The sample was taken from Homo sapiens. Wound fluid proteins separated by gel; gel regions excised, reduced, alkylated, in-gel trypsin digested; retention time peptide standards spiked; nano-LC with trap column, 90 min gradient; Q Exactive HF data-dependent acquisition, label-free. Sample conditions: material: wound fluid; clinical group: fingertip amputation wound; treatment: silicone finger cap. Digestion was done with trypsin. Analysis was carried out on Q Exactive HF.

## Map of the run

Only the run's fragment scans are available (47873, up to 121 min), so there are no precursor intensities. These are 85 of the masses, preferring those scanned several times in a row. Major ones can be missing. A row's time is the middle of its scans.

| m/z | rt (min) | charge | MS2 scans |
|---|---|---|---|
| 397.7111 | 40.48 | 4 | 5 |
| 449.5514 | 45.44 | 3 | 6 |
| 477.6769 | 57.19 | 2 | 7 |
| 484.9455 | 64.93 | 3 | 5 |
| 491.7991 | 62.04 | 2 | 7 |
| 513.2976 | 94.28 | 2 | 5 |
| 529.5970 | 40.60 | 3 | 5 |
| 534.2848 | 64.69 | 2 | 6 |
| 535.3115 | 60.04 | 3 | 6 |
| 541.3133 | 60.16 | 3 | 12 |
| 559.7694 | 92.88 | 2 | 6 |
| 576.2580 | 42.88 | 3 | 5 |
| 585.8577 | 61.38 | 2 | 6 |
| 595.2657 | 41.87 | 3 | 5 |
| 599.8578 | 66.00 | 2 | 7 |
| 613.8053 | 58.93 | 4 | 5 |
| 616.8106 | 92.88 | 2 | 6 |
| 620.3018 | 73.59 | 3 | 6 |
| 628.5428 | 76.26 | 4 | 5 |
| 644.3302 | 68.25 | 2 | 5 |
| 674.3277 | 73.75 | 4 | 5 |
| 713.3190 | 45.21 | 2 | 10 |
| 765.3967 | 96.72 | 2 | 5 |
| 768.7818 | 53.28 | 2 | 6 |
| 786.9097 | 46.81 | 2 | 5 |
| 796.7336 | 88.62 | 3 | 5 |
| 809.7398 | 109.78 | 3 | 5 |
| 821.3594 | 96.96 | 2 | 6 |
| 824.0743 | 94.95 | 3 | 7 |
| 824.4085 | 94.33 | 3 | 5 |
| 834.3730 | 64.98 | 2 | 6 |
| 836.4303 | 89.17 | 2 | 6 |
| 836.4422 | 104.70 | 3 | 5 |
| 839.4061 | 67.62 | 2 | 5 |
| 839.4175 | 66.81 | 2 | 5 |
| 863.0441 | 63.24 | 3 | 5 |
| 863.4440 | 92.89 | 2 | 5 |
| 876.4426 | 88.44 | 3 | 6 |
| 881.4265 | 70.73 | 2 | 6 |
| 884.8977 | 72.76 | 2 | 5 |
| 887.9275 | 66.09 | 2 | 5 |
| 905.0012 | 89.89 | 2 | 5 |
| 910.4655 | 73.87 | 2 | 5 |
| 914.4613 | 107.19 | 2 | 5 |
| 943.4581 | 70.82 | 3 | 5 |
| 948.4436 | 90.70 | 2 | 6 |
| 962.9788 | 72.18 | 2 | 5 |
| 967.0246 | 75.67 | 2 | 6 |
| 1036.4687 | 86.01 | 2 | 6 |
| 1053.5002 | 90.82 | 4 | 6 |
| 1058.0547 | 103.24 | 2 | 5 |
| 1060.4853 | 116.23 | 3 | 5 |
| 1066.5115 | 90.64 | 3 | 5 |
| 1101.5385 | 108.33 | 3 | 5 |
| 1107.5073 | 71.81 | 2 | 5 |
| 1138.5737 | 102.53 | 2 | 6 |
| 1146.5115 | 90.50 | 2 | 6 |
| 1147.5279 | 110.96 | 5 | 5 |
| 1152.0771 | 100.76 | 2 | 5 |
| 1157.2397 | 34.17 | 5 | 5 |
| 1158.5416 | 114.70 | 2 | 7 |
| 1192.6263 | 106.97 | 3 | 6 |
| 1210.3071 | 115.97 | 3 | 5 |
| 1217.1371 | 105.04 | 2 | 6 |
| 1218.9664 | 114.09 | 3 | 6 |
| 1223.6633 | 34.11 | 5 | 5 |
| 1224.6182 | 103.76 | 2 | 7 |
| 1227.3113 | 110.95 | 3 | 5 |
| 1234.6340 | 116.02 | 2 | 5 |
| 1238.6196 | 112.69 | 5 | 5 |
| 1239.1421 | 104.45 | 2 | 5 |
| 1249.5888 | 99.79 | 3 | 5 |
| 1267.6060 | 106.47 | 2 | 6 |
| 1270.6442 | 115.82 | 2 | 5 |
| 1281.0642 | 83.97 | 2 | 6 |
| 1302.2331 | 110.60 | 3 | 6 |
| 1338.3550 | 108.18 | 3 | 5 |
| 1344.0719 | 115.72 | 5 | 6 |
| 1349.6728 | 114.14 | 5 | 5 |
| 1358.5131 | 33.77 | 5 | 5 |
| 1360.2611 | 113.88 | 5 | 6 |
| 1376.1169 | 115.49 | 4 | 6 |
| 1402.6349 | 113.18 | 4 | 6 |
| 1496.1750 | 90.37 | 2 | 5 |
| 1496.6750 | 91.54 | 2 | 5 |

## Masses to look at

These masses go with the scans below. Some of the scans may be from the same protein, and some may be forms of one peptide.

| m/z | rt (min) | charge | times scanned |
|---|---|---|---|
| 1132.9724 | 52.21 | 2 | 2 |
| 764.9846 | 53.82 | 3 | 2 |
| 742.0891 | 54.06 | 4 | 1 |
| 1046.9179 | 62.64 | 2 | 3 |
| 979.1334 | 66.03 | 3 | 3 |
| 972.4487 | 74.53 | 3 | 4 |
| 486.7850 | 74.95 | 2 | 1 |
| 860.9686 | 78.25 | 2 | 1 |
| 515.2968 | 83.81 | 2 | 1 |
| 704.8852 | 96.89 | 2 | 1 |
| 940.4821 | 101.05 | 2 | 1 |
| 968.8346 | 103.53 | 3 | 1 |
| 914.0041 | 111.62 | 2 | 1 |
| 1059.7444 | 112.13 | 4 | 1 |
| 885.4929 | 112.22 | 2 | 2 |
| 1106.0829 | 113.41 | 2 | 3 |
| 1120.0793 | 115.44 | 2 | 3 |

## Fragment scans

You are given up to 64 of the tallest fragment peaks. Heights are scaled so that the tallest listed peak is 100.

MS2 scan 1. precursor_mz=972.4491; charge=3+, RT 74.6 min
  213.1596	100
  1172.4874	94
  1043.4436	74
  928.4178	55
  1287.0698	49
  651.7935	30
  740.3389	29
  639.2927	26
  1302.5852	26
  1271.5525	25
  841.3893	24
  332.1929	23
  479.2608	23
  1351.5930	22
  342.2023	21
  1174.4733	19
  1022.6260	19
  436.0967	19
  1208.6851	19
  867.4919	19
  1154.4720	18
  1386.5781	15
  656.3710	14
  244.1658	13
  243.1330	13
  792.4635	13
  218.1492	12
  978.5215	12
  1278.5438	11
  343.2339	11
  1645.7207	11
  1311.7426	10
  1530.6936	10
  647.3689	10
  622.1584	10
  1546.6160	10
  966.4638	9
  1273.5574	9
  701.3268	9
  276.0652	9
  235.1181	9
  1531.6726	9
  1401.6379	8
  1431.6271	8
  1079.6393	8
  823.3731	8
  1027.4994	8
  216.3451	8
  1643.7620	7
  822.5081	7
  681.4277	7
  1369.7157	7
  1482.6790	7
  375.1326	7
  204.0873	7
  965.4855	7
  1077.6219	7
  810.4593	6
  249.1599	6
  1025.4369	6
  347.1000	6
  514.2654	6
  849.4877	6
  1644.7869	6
Interpretation: VLEPTLK(me3)SLGEC(cam)C(cam)DVEDSTTC(cam)FNAK
Reliability: 80%
Competing matches: something else (prob. 20%)
Annotation: 213.1596: b2; 1172.4874: y10; 1043.4436: y9; 928.4178: y8; 740.3389: y6; 639.2927: y5; 1271.5525: y11; 841.3893: y7; 332.1929: y3; 479.2608: y4; 342.2023: b3; 436.0967: C(cam)C(cam)D internal; 1154.4720: y10-H2O; 1386.5781: y12; 243.1330: LE internal; 218.1492: y2; 1546.6160: y13; 276.0652: C(cam)D internal; 823.3731: y7-H2O; 375.1326: C(cam)DV internal; 1025.4369: y9-H2O; 347.1000: GEC(cam) internal; 1644.7869: b14

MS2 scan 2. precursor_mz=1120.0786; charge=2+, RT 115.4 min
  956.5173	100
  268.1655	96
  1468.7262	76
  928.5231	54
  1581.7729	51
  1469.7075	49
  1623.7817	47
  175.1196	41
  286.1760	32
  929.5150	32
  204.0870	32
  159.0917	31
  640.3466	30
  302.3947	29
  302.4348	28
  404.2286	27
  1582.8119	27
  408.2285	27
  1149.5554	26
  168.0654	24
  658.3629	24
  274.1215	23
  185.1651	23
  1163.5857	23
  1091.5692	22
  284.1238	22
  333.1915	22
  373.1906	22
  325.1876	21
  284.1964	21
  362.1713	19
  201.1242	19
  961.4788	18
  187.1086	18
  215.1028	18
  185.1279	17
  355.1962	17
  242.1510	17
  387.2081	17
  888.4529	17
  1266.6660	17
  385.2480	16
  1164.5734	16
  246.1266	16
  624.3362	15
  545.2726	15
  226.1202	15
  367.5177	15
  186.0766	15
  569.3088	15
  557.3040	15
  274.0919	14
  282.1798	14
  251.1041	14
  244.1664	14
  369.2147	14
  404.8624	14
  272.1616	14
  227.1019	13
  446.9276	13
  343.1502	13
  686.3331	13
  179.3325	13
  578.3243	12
Interpretation: ATLVC(cam)LIS(fo)DFYPGAVTVAWK
Reliability: 20%
Competing matches: ATLVC(cam)LISDFYPGAVT(fo)VAWK (prob. 15%); something else (prob. 65%)
Annotation, taking the likeliest candidate: 268.1655: b3-H2O; 1468.7262: y13; 928.5231: y9; 1581.7729: y14; 286.1760: b3; 159.0917: imm W; 640.3466: b6-H2O; 404.2286: y3; 658.3629: b6; 1091.5692: y10; 333.1915: y2; 373.1906: LVC(cam) internal; 325.1876: PGAV internal; 387.2081: y3-NH3; 385.2480: b4; 545.2726: b5; 226.1202: PGA internal; 272.1616: AVT internal

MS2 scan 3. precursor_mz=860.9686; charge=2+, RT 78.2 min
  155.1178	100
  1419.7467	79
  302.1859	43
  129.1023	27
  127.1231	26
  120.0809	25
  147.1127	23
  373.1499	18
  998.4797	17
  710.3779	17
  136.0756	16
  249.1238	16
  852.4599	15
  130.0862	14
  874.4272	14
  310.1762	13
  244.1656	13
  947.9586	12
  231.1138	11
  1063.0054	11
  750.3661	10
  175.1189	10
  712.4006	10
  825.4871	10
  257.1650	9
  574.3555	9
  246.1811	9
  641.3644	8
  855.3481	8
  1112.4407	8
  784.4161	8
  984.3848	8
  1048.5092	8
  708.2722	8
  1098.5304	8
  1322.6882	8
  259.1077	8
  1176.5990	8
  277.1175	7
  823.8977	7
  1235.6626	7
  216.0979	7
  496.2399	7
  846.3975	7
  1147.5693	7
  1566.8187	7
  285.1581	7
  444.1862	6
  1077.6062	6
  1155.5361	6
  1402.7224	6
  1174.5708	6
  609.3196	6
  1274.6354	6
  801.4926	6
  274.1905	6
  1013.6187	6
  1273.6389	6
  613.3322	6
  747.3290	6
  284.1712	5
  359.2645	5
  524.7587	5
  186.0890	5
Interpretation: (+26)-KFPSGTFEQVSQLVK
Reliability: 90%
Competing matches: none in contention
Annotation: 155.1178: b1; 1419.7467: y13; 302.1859: b2; 129.1023: y1-H2O; 127.1231: a1; 120.0809: imm F; 147.1127: y1; 710.3779: y13^2+; 249.1238: TF internal; 852.4599: precursor-NH3^2+; 130.0862: y1-NH3; 231.1138: TF-H2O internal; 574.3555: y5; 246.1811: y2; 1048.5092: b9; 1322.6882: y12; 259.1077: FE-H2O internal; 277.1175: FE internal; 1235.6626: y11; 216.0979: SQ internal; 1147.5693: b10; 1566.8187: y14; 285.1581: b2-NH3; 1402.7224: y13-NH3; 274.1905: a2; 359.2645: y3; 524.7587: b9^2+

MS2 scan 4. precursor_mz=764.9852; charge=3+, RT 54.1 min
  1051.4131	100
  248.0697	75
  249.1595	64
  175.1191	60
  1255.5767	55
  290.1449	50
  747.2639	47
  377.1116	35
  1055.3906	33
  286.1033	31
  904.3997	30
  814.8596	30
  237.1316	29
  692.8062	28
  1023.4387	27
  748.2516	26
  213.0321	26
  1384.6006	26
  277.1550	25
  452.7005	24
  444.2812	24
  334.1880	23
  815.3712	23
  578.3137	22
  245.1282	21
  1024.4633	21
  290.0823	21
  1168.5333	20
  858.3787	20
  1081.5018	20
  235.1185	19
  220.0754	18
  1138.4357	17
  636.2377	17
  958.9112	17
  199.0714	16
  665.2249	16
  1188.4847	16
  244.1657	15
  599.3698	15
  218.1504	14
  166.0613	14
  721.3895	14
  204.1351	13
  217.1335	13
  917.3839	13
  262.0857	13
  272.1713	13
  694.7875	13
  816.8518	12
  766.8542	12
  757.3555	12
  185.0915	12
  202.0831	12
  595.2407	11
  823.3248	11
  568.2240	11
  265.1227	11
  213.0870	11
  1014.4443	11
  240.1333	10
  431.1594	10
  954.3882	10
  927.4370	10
Interpretation: SC(cam)ESNSPFPVHPGT(fo)AEC(cam)C(cam)TK
Reliability: 35%
Competing matches: something else (prob. 65%)
Annotation: 1051.4131: y9; 248.0697: b2; 377.1116: b3; 814.8596: y14^2+; 692.8062: y12^2+; 1023.4387: y18^2+; 1384.6006: y12; 334.1880: PVH internal; 858.3787: y15^2+; 220.0754: a2; 958.9112: y17^2+; 665.2249: b6; 1188.4847: y10; 568.2240: y4; 1014.4443: y18-H2O^2+

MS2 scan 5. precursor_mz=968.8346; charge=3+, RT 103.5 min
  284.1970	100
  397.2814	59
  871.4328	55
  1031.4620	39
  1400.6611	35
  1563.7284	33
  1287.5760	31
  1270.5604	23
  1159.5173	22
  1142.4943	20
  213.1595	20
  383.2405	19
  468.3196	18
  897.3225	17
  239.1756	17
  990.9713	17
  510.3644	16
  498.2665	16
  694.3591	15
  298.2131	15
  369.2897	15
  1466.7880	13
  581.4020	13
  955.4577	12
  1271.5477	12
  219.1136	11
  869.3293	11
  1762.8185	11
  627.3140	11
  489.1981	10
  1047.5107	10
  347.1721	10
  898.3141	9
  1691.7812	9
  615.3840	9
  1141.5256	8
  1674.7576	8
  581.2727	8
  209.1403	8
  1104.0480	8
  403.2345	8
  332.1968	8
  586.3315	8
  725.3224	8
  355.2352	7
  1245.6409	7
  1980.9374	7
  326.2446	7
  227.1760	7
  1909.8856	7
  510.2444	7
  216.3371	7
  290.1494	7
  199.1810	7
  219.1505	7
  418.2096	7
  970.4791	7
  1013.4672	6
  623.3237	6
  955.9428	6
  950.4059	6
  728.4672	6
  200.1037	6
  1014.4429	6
Interpretation: HFKGLVLIAFSQYLQQC(cam)PFDEHVK
Reliability: 90%
Competing matches: none in contention
Annotation: 397.2814: VLIA internal; 871.4328: y7; 1031.4620: y8; 1400.6611: y11; 1563.7284: y12; 1287.5760: y10; 1270.5604: y10-NH3; 1159.5173: y9; 1142.4943: y9-NH3; 383.2405: y3; 298.2131: LIA internal; 627.3140: y5; 489.1981: PFDE internal; 1691.7812: y13; 1674.7576: y13-NH3; 332.1968: IAF internal; 725.3224: PFDEHV internal; 326.2446: LVL internal; 1014.4429: y8-NH3

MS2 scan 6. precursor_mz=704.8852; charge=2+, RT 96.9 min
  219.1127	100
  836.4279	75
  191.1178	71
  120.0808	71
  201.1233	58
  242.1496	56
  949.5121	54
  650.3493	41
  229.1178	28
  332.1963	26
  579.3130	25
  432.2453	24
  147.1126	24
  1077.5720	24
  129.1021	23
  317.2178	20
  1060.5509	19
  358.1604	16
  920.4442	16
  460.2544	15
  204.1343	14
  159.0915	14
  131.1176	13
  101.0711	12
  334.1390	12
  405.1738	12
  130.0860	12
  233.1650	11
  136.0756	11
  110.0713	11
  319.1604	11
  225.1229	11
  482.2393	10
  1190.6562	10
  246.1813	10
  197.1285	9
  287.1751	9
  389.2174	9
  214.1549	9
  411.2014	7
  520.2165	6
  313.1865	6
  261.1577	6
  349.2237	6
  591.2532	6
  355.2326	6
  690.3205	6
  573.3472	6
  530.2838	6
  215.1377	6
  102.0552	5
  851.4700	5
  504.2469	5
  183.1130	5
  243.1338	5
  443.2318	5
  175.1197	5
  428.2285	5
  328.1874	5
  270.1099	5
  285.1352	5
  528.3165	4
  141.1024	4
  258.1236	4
Interpretation: AFIQLWAFDAVK
Reliability: 99%
Competing matches: none in contention
Annotation: 219.1127: b2; 836.4279: y7; 191.1178: a2; 120.0808: imm F; 242.1496: IQ internal; 949.5121: y8; 650.3493: y6; 332.1963: b3; 579.3130: y5; 432.2453: y4; 147.1126: y1; 1077.5720: y9; 129.1021: y1-H2O; 317.2178: y3; 1060.5509: y9-NH3; 460.2544: b4; 159.0915: imm W; 101.0711: imm Q; 334.1390: AFD internal; 405.1738: AFDA internal; 130.0860: y1-NH3; 233.1650: FI-CO internal; 1190.6562: y10; 246.1813: y2; 389.2174: FIQ internal; 214.1549: IQ-CO internal; 520.2165: WAFD internal; 261.1577: FI internal; 355.2326: IQL internal; 530.2838: y9-H2O^2+; 443.2318: b4-NH3; 428.2285: QLW internal; 258.1236: WA internal

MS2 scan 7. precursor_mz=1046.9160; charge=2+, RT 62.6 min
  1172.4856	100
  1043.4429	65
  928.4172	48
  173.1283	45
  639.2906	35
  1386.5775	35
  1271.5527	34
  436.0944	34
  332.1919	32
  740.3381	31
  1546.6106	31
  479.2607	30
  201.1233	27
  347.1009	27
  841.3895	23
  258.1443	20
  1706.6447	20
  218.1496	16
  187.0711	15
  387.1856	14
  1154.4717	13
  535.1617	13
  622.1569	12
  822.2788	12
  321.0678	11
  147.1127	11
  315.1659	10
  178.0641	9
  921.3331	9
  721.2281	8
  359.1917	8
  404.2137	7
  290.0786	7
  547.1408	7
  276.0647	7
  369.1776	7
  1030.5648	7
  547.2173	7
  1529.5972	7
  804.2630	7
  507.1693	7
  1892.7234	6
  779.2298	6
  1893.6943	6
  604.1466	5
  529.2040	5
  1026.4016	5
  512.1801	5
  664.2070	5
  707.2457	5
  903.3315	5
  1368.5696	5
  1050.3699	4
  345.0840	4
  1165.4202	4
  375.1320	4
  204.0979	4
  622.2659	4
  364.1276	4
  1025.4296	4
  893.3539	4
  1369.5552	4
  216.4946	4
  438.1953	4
Interpretation: SLGEC(cam)C(cam)DVEDSTTC(cam)FNAK
Reliability: 99%
Competing matches: none in contention
Annotation: 1172.4856: y10; 1043.4429: y9; 928.4172: y8; 173.1283: a2; 639.2906: y5; 1386.5775: y12; 1271.5527: y11; 436.0944: C(cam)C(cam)D internal; 332.1919: y3; 740.3381: y6; 1546.6106: y13; 479.2607: y4; 201.1233: b2; 347.1009: GEC(cam) internal; 841.3895: y7; 258.1443: b3; 1706.6447: y14; 218.1496: y2; 187.0711: GE internal; 387.1856: b4; 1154.4717: y10-H2O; 535.1617: C(cam)C(cam)DV internal; 822.2788: b7; 321.0678: C(cam)C(cam) internal; 147.1127: y1; 315.1659: y3-NH3; 359.1917: a4; 290.0786: EC(cam) internal; 276.0647: C(cam)D internal; 369.1776: b4-H2O; 547.2173: b5; 1529.5972: y13-NH3; 804.2630: b7-H2O; 529.2040: b5-H2O; 707.2457: b6; 903.3315: b8-H2O; 1368.5696: y12-H2O; 1165.4202: b10; 375.1320: C(cam)DV internal; 622.2659: y5-NH3; 1025.4296: y9-H2O; 1369.5552: y12-NH3

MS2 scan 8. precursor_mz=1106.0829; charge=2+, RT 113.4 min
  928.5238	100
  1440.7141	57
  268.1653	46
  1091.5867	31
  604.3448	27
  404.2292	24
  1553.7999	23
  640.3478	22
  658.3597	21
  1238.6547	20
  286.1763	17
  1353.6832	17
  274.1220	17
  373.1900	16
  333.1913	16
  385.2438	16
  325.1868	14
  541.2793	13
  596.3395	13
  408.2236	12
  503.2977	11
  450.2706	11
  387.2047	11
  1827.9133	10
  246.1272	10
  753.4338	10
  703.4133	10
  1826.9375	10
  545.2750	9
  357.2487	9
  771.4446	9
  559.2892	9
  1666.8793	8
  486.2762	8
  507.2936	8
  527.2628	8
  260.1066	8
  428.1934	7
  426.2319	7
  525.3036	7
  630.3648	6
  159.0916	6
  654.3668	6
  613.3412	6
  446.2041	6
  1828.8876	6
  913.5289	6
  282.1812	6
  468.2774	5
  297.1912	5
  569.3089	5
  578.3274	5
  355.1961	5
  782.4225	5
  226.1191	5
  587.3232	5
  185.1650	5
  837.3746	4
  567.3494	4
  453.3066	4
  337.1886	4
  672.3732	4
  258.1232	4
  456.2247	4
Interpretation: ATLVC(cam)LISDFYPGAVTVAWK
Reliability: 99%
Competing matches: none in contention
Annotation: 928.5238: y9; 1440.7141: y13; 268.1653: b3-H2O; 1091.5867: y10; 604.3448: y5; 404.2292: y3; 1553.7999: y14; 640.3478: b6-H2O; 658.3597: b6; 1238.6547: y11; 286.1763: b3; 1353.6832: y12; 274.1220: C(cam)L internal; 373.1900: LVC(cam) internal; 333.1913: y2; 385.2438: b4; 325.1868: PGAV internal; 503.2977: y4; 387.2047: y3-NH3; 246.1272: C(cam)L-CO internal; 753.4338: b7-H2O; 703.4133: y6; 545.2750: b5; 357.2487: a4; 771.4446: b7; 1666.8793: y15; 486.2762: LVC(cam)L internal; 527.2628: b5-H2O; 260.1066: VC(cam) internal; 426.2319: PGAVT internal; 525.3036: PGAVTV internal; 630.3648: a6; 159.0916: imm W; 226.1191: PGA internal; 587.3232: y5-NH3; 258.1232: AW internal

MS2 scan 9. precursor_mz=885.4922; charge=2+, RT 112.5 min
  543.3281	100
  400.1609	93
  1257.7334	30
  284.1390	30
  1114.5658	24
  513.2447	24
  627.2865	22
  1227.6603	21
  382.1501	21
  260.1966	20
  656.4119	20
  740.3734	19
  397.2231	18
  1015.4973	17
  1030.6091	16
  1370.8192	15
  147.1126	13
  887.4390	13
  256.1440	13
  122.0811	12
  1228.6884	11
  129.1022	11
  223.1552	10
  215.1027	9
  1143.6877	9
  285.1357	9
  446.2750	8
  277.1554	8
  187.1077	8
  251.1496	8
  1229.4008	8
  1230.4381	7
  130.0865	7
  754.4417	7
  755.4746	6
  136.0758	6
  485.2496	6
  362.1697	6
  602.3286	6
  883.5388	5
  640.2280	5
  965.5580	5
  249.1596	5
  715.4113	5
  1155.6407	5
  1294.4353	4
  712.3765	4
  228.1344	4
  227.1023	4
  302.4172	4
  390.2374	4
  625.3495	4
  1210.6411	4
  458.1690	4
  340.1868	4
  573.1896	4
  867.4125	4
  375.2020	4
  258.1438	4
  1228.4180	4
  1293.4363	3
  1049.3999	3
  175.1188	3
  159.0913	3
Interpretation: DFHINLFQVLPWLK
Reliability: 99%
Competing matches: none in contention
Annotation: 543.3281: y4; 400.1609: b3; 1257.7334: y10; 284.1390: PW internal; 1114.5658: b9; 513.2447: b4; 627.2865: b5; 1227.6603: b10; 382.1501: b3-H2O; 260.1966: y2; 656.4119: y5; 740.3734: b6; 397.2231: LPW internal; 1015.4973: b8; 1030.6091: y8; 1370.8192: y11; 147.1126: y1; 887.4390: b7; 256.1440: PW-CO internal; 129.1022: y1-H2O; 223.1552: HI-CO internal; 1143.6877: y9; 285.1357: FH internal; 446.2750: y3; 251.1496: HI internal; 130.0865: y1-NH3; 754.4417: y12^2+; 755.4746: y6; 485.2496: a4; 883.5388: y7; 712.3765: a6; 228.1344: IN internal; 375.2020: NLF internal; 159.0913: imm W

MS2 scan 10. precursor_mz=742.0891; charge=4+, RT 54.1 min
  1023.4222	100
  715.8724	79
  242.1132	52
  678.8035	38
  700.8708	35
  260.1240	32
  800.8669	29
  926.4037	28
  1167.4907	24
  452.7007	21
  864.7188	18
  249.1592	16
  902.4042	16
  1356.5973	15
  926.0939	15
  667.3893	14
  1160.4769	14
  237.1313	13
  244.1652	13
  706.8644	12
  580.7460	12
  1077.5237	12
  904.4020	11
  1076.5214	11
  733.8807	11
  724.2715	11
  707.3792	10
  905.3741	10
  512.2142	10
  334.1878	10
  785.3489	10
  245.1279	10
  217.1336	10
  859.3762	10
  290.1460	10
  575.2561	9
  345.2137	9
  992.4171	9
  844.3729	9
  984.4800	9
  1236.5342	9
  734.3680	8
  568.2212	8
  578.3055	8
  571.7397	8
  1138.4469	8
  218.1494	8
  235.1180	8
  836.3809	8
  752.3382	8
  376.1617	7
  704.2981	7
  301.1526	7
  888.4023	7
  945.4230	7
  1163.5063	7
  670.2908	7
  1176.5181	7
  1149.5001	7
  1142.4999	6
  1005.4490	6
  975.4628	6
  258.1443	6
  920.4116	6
Interpretation: TSALSAK(me3)SC(cam)ESNSPFPVHPGTAEC(cam)C(cam)TK
Reliability: 35%
Competing matches: something else (prob. 65%)
Annotation: 1023.4222: y9; 242.1132: b3-H2O; 678.8035: y12^2+; 260.1240: b3; 800.8669: y14^2+; 1356.5973: y12; 1160.4769: y10; 580.7460: y10^2+; 1077.5237: b10; 512.2142: y9^2+; 334.1878: PVH internal; 844.3729: y15^2+; 568.2212: y4; 578.3055: PFPVH internal; 571.7397: y10-H2O^2+; 752.3382: y13^2+; 670.2908: y12-NH3^2+

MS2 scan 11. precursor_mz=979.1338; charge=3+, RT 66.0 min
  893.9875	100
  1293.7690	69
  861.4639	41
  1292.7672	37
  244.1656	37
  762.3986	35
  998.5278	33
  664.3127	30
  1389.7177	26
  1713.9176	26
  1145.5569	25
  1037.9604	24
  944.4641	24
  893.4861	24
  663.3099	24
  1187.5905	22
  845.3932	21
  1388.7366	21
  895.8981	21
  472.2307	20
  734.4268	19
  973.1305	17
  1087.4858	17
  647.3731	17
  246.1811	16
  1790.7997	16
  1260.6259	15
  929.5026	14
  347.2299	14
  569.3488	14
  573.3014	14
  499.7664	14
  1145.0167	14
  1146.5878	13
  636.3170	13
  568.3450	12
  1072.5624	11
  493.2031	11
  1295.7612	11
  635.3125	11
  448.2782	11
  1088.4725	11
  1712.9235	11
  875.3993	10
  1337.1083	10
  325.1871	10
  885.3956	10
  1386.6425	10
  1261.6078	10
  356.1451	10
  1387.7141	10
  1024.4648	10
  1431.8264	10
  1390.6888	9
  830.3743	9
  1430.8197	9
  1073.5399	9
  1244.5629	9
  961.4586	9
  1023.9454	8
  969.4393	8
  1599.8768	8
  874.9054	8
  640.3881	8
Interpretation: unassigned

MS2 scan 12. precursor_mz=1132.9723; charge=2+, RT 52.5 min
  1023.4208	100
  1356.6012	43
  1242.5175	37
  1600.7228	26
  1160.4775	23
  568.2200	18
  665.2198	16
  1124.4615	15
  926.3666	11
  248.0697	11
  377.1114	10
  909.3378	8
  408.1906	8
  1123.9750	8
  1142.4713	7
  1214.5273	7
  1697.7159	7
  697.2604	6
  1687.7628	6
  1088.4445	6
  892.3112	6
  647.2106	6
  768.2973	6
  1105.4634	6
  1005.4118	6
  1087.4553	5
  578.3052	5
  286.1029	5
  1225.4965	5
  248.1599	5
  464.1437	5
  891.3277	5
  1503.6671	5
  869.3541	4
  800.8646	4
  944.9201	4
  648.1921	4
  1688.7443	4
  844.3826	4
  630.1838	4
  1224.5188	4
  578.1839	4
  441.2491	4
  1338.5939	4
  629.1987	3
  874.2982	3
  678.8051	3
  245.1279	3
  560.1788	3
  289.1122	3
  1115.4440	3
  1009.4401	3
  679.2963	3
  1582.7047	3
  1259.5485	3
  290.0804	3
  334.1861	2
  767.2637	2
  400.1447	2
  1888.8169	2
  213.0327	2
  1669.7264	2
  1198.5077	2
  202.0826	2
Interpretation: SC(cam)ESNSPFPVHPGTAEC(cam)C(cam)TK
Reliability: 99%
Competing matches: none in contention
Annotation: 1023.4208: y9; 1356.6012: y12; 1242.5175: b11; 1600.7228: y14; 1160.4775: y10; 568.2200: y4; 665.2198: b6; 1124.4615: precursor-NH3^2+; 926.3666: y8; 248.0697: b2; 377.1114: b3; 909.3378: b8; 408.1906: y3; 1123.9750: precursor-H2O^2+; 1142.4713: y10-H2O; 1214.5273: a11; 1697.7159: b16; 697.2604: y5; 1687.7628: y15; 892.3112: b8-NH3; 647.2106: b6-H2O; 768.2973: y6; 1105.4634: b10; 1005.4118: y9-H2O; 1087.4553: b10-H2O; 578.3052: PFPVH internal; 1225.4965: b11-NH3; 248.1599: y2; 464.1437: b4; 891.3277: b8-H2O; 1503.6671: y13; 869.3541: y7; 800.8646: y14^2+; 944.9201: y17^2+; 648.1921: b6-NH3; 844.3826: y15^2+; 1224.5188: b11-H2O; 578.1839: b5; 441.2491: PFPV internal; 1338.5939: y12-H2O; 678.8051: y12^2+; 245.1279: PF internal; 560.1788: b5-H2O; 289.1122: SNS internal; 1009.4401: y18^2+; 1582.7047: y14-H2O; 1259.5485: y11; 290.0804: C(cam)E internal; 334.1861: PVH internal; 1888.8169: y17; 1669.7264: a16; 202.0826: SN internal

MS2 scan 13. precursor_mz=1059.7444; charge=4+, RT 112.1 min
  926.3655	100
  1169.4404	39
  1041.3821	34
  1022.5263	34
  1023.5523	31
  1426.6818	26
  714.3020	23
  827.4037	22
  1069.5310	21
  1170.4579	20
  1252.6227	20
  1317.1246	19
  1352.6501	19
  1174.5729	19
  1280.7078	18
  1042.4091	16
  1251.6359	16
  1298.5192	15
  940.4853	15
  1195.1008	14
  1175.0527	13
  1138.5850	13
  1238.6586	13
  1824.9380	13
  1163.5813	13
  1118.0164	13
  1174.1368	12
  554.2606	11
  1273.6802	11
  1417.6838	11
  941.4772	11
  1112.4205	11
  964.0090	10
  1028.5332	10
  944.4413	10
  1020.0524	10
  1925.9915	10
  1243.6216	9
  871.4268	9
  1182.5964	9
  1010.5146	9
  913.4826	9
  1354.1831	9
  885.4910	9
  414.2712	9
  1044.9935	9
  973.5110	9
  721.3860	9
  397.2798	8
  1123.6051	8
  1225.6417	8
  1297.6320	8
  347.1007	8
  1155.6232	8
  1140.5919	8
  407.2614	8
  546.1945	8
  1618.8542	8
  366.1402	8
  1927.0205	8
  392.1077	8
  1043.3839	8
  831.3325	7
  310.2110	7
Interpretation: K(me3)FPSGTFEQVSQLVKEVVSLTEAC(cam)C(cam)AEGADPDC(cam)YDTR
Reliability: 25%
Competing matches: KFPSGTFEQVSQLVK(me3)EVVSLTEAC(cam)C(cam)AEGADPDC(cam)YDTR (prob. 5%); something else (prob. 70%)
Annotation, taking the likeliest candidate: 926.3655: y7; 1169.4404: y10; 1041.3821: y8; 1023.5523: b18^2+; 1238.6586: b22^2+; 1163.5813: b10; 1174.1368: b21^2+; 554.2606: y4; 1112.4205: y9; 1354.1831: b24^2+; 1123.6051: b20^2+; 1043.3839: y18-H2O^2+

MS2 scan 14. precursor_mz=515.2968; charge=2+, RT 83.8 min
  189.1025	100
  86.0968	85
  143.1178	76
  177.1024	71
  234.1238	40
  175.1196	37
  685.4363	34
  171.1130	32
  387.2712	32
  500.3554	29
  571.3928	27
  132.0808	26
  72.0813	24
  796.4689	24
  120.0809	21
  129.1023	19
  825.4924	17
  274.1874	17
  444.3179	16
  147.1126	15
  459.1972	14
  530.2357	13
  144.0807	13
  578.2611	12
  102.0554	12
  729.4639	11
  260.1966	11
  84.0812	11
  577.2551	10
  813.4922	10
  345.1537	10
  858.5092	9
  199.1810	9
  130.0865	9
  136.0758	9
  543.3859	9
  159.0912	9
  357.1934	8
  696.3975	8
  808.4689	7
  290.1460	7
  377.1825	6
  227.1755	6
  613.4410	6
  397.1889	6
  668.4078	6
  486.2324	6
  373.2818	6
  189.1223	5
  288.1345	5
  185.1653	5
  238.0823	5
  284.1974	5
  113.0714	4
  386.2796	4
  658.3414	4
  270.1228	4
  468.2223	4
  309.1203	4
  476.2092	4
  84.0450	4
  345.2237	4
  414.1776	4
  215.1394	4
Interpretation: (cam)-TWNAVLLR
Reliability: 50%
Competing matches: something else (prob. 50%)
Annotation: 86.0968: imm L/I; 175.1196: y1; 685.4363: y6; 500.3554: y4; 571.3928: y5; 72.0813: imm V; 459.1972: b3; 530.2357: b4; 345.1537: b2; 159.0912: imm W; 668.4078: y6-NH3; 284.1974: AVL internal

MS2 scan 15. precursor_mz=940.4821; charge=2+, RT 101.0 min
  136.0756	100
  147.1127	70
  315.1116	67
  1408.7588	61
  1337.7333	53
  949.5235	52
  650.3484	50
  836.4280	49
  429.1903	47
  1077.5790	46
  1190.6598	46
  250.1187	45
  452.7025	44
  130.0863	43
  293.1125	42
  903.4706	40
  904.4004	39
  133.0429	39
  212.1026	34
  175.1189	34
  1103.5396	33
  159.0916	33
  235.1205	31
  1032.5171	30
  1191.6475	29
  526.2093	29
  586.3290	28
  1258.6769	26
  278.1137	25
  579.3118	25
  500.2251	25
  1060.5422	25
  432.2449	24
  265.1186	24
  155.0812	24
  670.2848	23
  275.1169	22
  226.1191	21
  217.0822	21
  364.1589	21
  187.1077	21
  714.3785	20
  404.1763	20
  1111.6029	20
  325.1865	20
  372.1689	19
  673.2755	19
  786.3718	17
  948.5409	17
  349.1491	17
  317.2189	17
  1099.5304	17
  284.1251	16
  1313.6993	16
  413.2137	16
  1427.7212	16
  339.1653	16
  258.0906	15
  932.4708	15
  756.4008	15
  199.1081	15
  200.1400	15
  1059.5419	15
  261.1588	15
Against scan 6, this peptide measures about 471.19 Da heavier. Recurring here: scan 6's y3, y4, y5, y6, y7, y8, y9 and y10.
Interpretation: GPC(cam)R(cit)AFIQLWAFDAVK
Reliability: 99%
Competing matches: none in contention
Annotation: 147.1127: y1; 315.1116: b3; 1408.7588: y12; 1337.7333: y11; 949.5235: y8; 650.3484: y6; 836.4280: y7; 1077.5790: y9; 1190.6598: y10; 130.0863: y1-NH3; 133.0429: imm C(cam); 159.0916: imm W; 526.2093: b5-NH3; 579.3118: y5; 1060.5422: y9-NH3; 432.2449: y4; 155.0812: b2; 673.2755: b6-NH3; 786.3718: b7-NH3; 317.2189: y3; 258.0906: PC(cam) internal; 261.1588: FI internal

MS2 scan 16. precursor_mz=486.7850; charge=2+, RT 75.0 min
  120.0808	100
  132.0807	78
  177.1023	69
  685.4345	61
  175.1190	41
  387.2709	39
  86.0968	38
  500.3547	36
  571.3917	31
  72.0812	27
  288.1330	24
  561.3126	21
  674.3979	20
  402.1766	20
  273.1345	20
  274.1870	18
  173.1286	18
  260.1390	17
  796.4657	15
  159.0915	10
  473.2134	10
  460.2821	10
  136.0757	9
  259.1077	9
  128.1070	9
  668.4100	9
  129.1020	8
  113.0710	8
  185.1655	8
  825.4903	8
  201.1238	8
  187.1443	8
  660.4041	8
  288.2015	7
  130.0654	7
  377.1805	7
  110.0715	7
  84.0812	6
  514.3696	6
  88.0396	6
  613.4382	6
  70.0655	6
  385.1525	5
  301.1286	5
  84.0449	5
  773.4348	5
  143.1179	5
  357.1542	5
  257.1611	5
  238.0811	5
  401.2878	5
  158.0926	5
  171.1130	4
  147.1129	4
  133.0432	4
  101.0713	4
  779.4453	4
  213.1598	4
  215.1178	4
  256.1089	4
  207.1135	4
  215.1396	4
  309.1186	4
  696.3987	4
Interpretation: TWNAVLLR
Reliability: 99%
Competing matches: none in contention
Annotation: 685.4345: y6; 175.1190: y1; 86.0968: imm L/I; 500.3547: y4; 571.3917: y5; 72.0812: imm V; 288.1330: b2; 402.1766: b3; 260.1390: a2; 159.0915: imm W; 473.2134: b4; 668.4100: y6-NH3; 288.2015: y2; 385.1525: b3-NH3; 401.2878: y3; 158.0926: y1-NH3

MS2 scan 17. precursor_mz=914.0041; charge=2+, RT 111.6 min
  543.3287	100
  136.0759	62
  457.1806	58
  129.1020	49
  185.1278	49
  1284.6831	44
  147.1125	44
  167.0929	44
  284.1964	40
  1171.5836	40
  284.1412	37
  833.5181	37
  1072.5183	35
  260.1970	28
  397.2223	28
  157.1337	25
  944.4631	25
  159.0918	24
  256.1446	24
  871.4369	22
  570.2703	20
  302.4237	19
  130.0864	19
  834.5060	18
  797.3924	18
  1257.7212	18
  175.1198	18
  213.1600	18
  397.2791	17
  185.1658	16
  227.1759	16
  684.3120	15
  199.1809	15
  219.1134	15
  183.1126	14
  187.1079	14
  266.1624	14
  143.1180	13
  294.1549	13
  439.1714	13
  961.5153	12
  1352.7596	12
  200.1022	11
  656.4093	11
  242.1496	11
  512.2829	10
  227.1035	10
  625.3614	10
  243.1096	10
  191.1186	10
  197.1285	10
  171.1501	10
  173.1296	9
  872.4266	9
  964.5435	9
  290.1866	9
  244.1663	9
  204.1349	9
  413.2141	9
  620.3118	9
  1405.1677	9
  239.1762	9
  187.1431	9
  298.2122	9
Against scan 9, the neutral mass is about 57.02 Da heavier. Shared peaks include scan 9's y1, y2, y4, y5 and y10. Shifted by that mass: scan 9's b3 to 457.1806, b4 to 570.2703, b5 to 684.3120, b6 to 797.3924, b7 to 944.4631.
Interpretation: DFH(cam)INLFQVLPWLK
Reliability: 55%
Competing matches: D(cam)FHINLFQVLPWLK (prob. 20%); something else (prob. 25%)
Annotation, taking the likeliest candidate: 543.3287: y4; 457.1806: b3; 129.1020: y1-H2O; 1284.6831: b10; 147.1125: y1; 1171.5836: b9; 1072.5183: b8; 260.1970: y2; 397.2223: LPW internal; 944.4631: b7; 159.0918: imm W; 570.2703: b4; 130.0864: y1-NH3; 797.3924: b6; 1257.7212: y10; 684.3120: b5; 439.1714: b3-H2O; 656.4093: y5

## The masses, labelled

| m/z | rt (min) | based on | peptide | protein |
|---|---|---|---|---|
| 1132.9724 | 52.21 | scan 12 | SC(cam)ESNSPFPVHPGTAEC(cam)C(cam)TK | GC |
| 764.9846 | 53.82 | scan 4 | SC(cam)ESNSPFPVHPGT(fo)AEC(cam)C(cam)TK (only a guess) | GC, if the peptide is right |
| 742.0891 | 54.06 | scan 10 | TSALSAK(me3)SC(cam)ESNSPFPVHPGTAEC(cam)C(cam)TK (only a guess) | GC, if the peptide is right |
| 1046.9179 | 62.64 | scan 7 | SLGEC(cam)C(cam)DVEDSTTC(cam)FNAK | GC |
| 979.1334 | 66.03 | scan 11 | unlabelled | - |
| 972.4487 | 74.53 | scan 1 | VLEPTLK(me3)SLGEC(cam)C(cam)DVEDSTTC(cam)FNAK (uncertain) | GC, if the peptide is right |
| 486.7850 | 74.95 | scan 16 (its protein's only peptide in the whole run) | TWNAVLLR | GALE (rests on one peptide) |
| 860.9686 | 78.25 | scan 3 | (+26)-KFPSGTFEQVSQLVK | GC |
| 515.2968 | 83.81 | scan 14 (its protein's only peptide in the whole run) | (cam)-TWNAVLLR (only a guess) | GALE, if the peptide is right (rests on one peptide) |
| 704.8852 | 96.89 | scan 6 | AFIQLWAFDAVK | AMBP |
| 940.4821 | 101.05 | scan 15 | GPC(cam)R(cit)AFIQLWAFDAVK | AMBP |
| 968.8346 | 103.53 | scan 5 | HFKGLVLIAFSQYLQQC(cam)PFDEHVK | ALB of Bos taurus, a contaminant |
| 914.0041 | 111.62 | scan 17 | DFH(cam)INLFQVLPWLK (uncertain) | CFB, if the peptide is right |
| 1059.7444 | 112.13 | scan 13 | K(me3)FPSGTFEQVSQLVKEVVSLTEAC(cam)C(cam)AEGADPDC(cam)YDTR (only a guess) | GC, if the peptide is right |
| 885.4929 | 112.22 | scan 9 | DFHINLFQVLPWLK | CFB |
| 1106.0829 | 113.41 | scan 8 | ATLVC(cam)LISDFYPGAVTVAWK | IGLC2 (or a close relative) |
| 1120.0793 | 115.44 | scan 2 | ATLVC(cam)LIS(fo)DFYPGAVTVAWK (only a guess) | IGLC2 (or a close relative), if the peptide is right |

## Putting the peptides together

- Scans 3, 7 and 12: 3 peptides of Vitamin D-binding protein (GC, P02774). These scans cover residues 51-65, 95-114 and 371-388 of its 474 residues. Scans 1, 4, 10 and 13 may belong here too.
- Scans 6 and 15: 2 peptides of Protein AMBP (AMBP, P02760). These scans cover residues 294-309 of its 352 residues.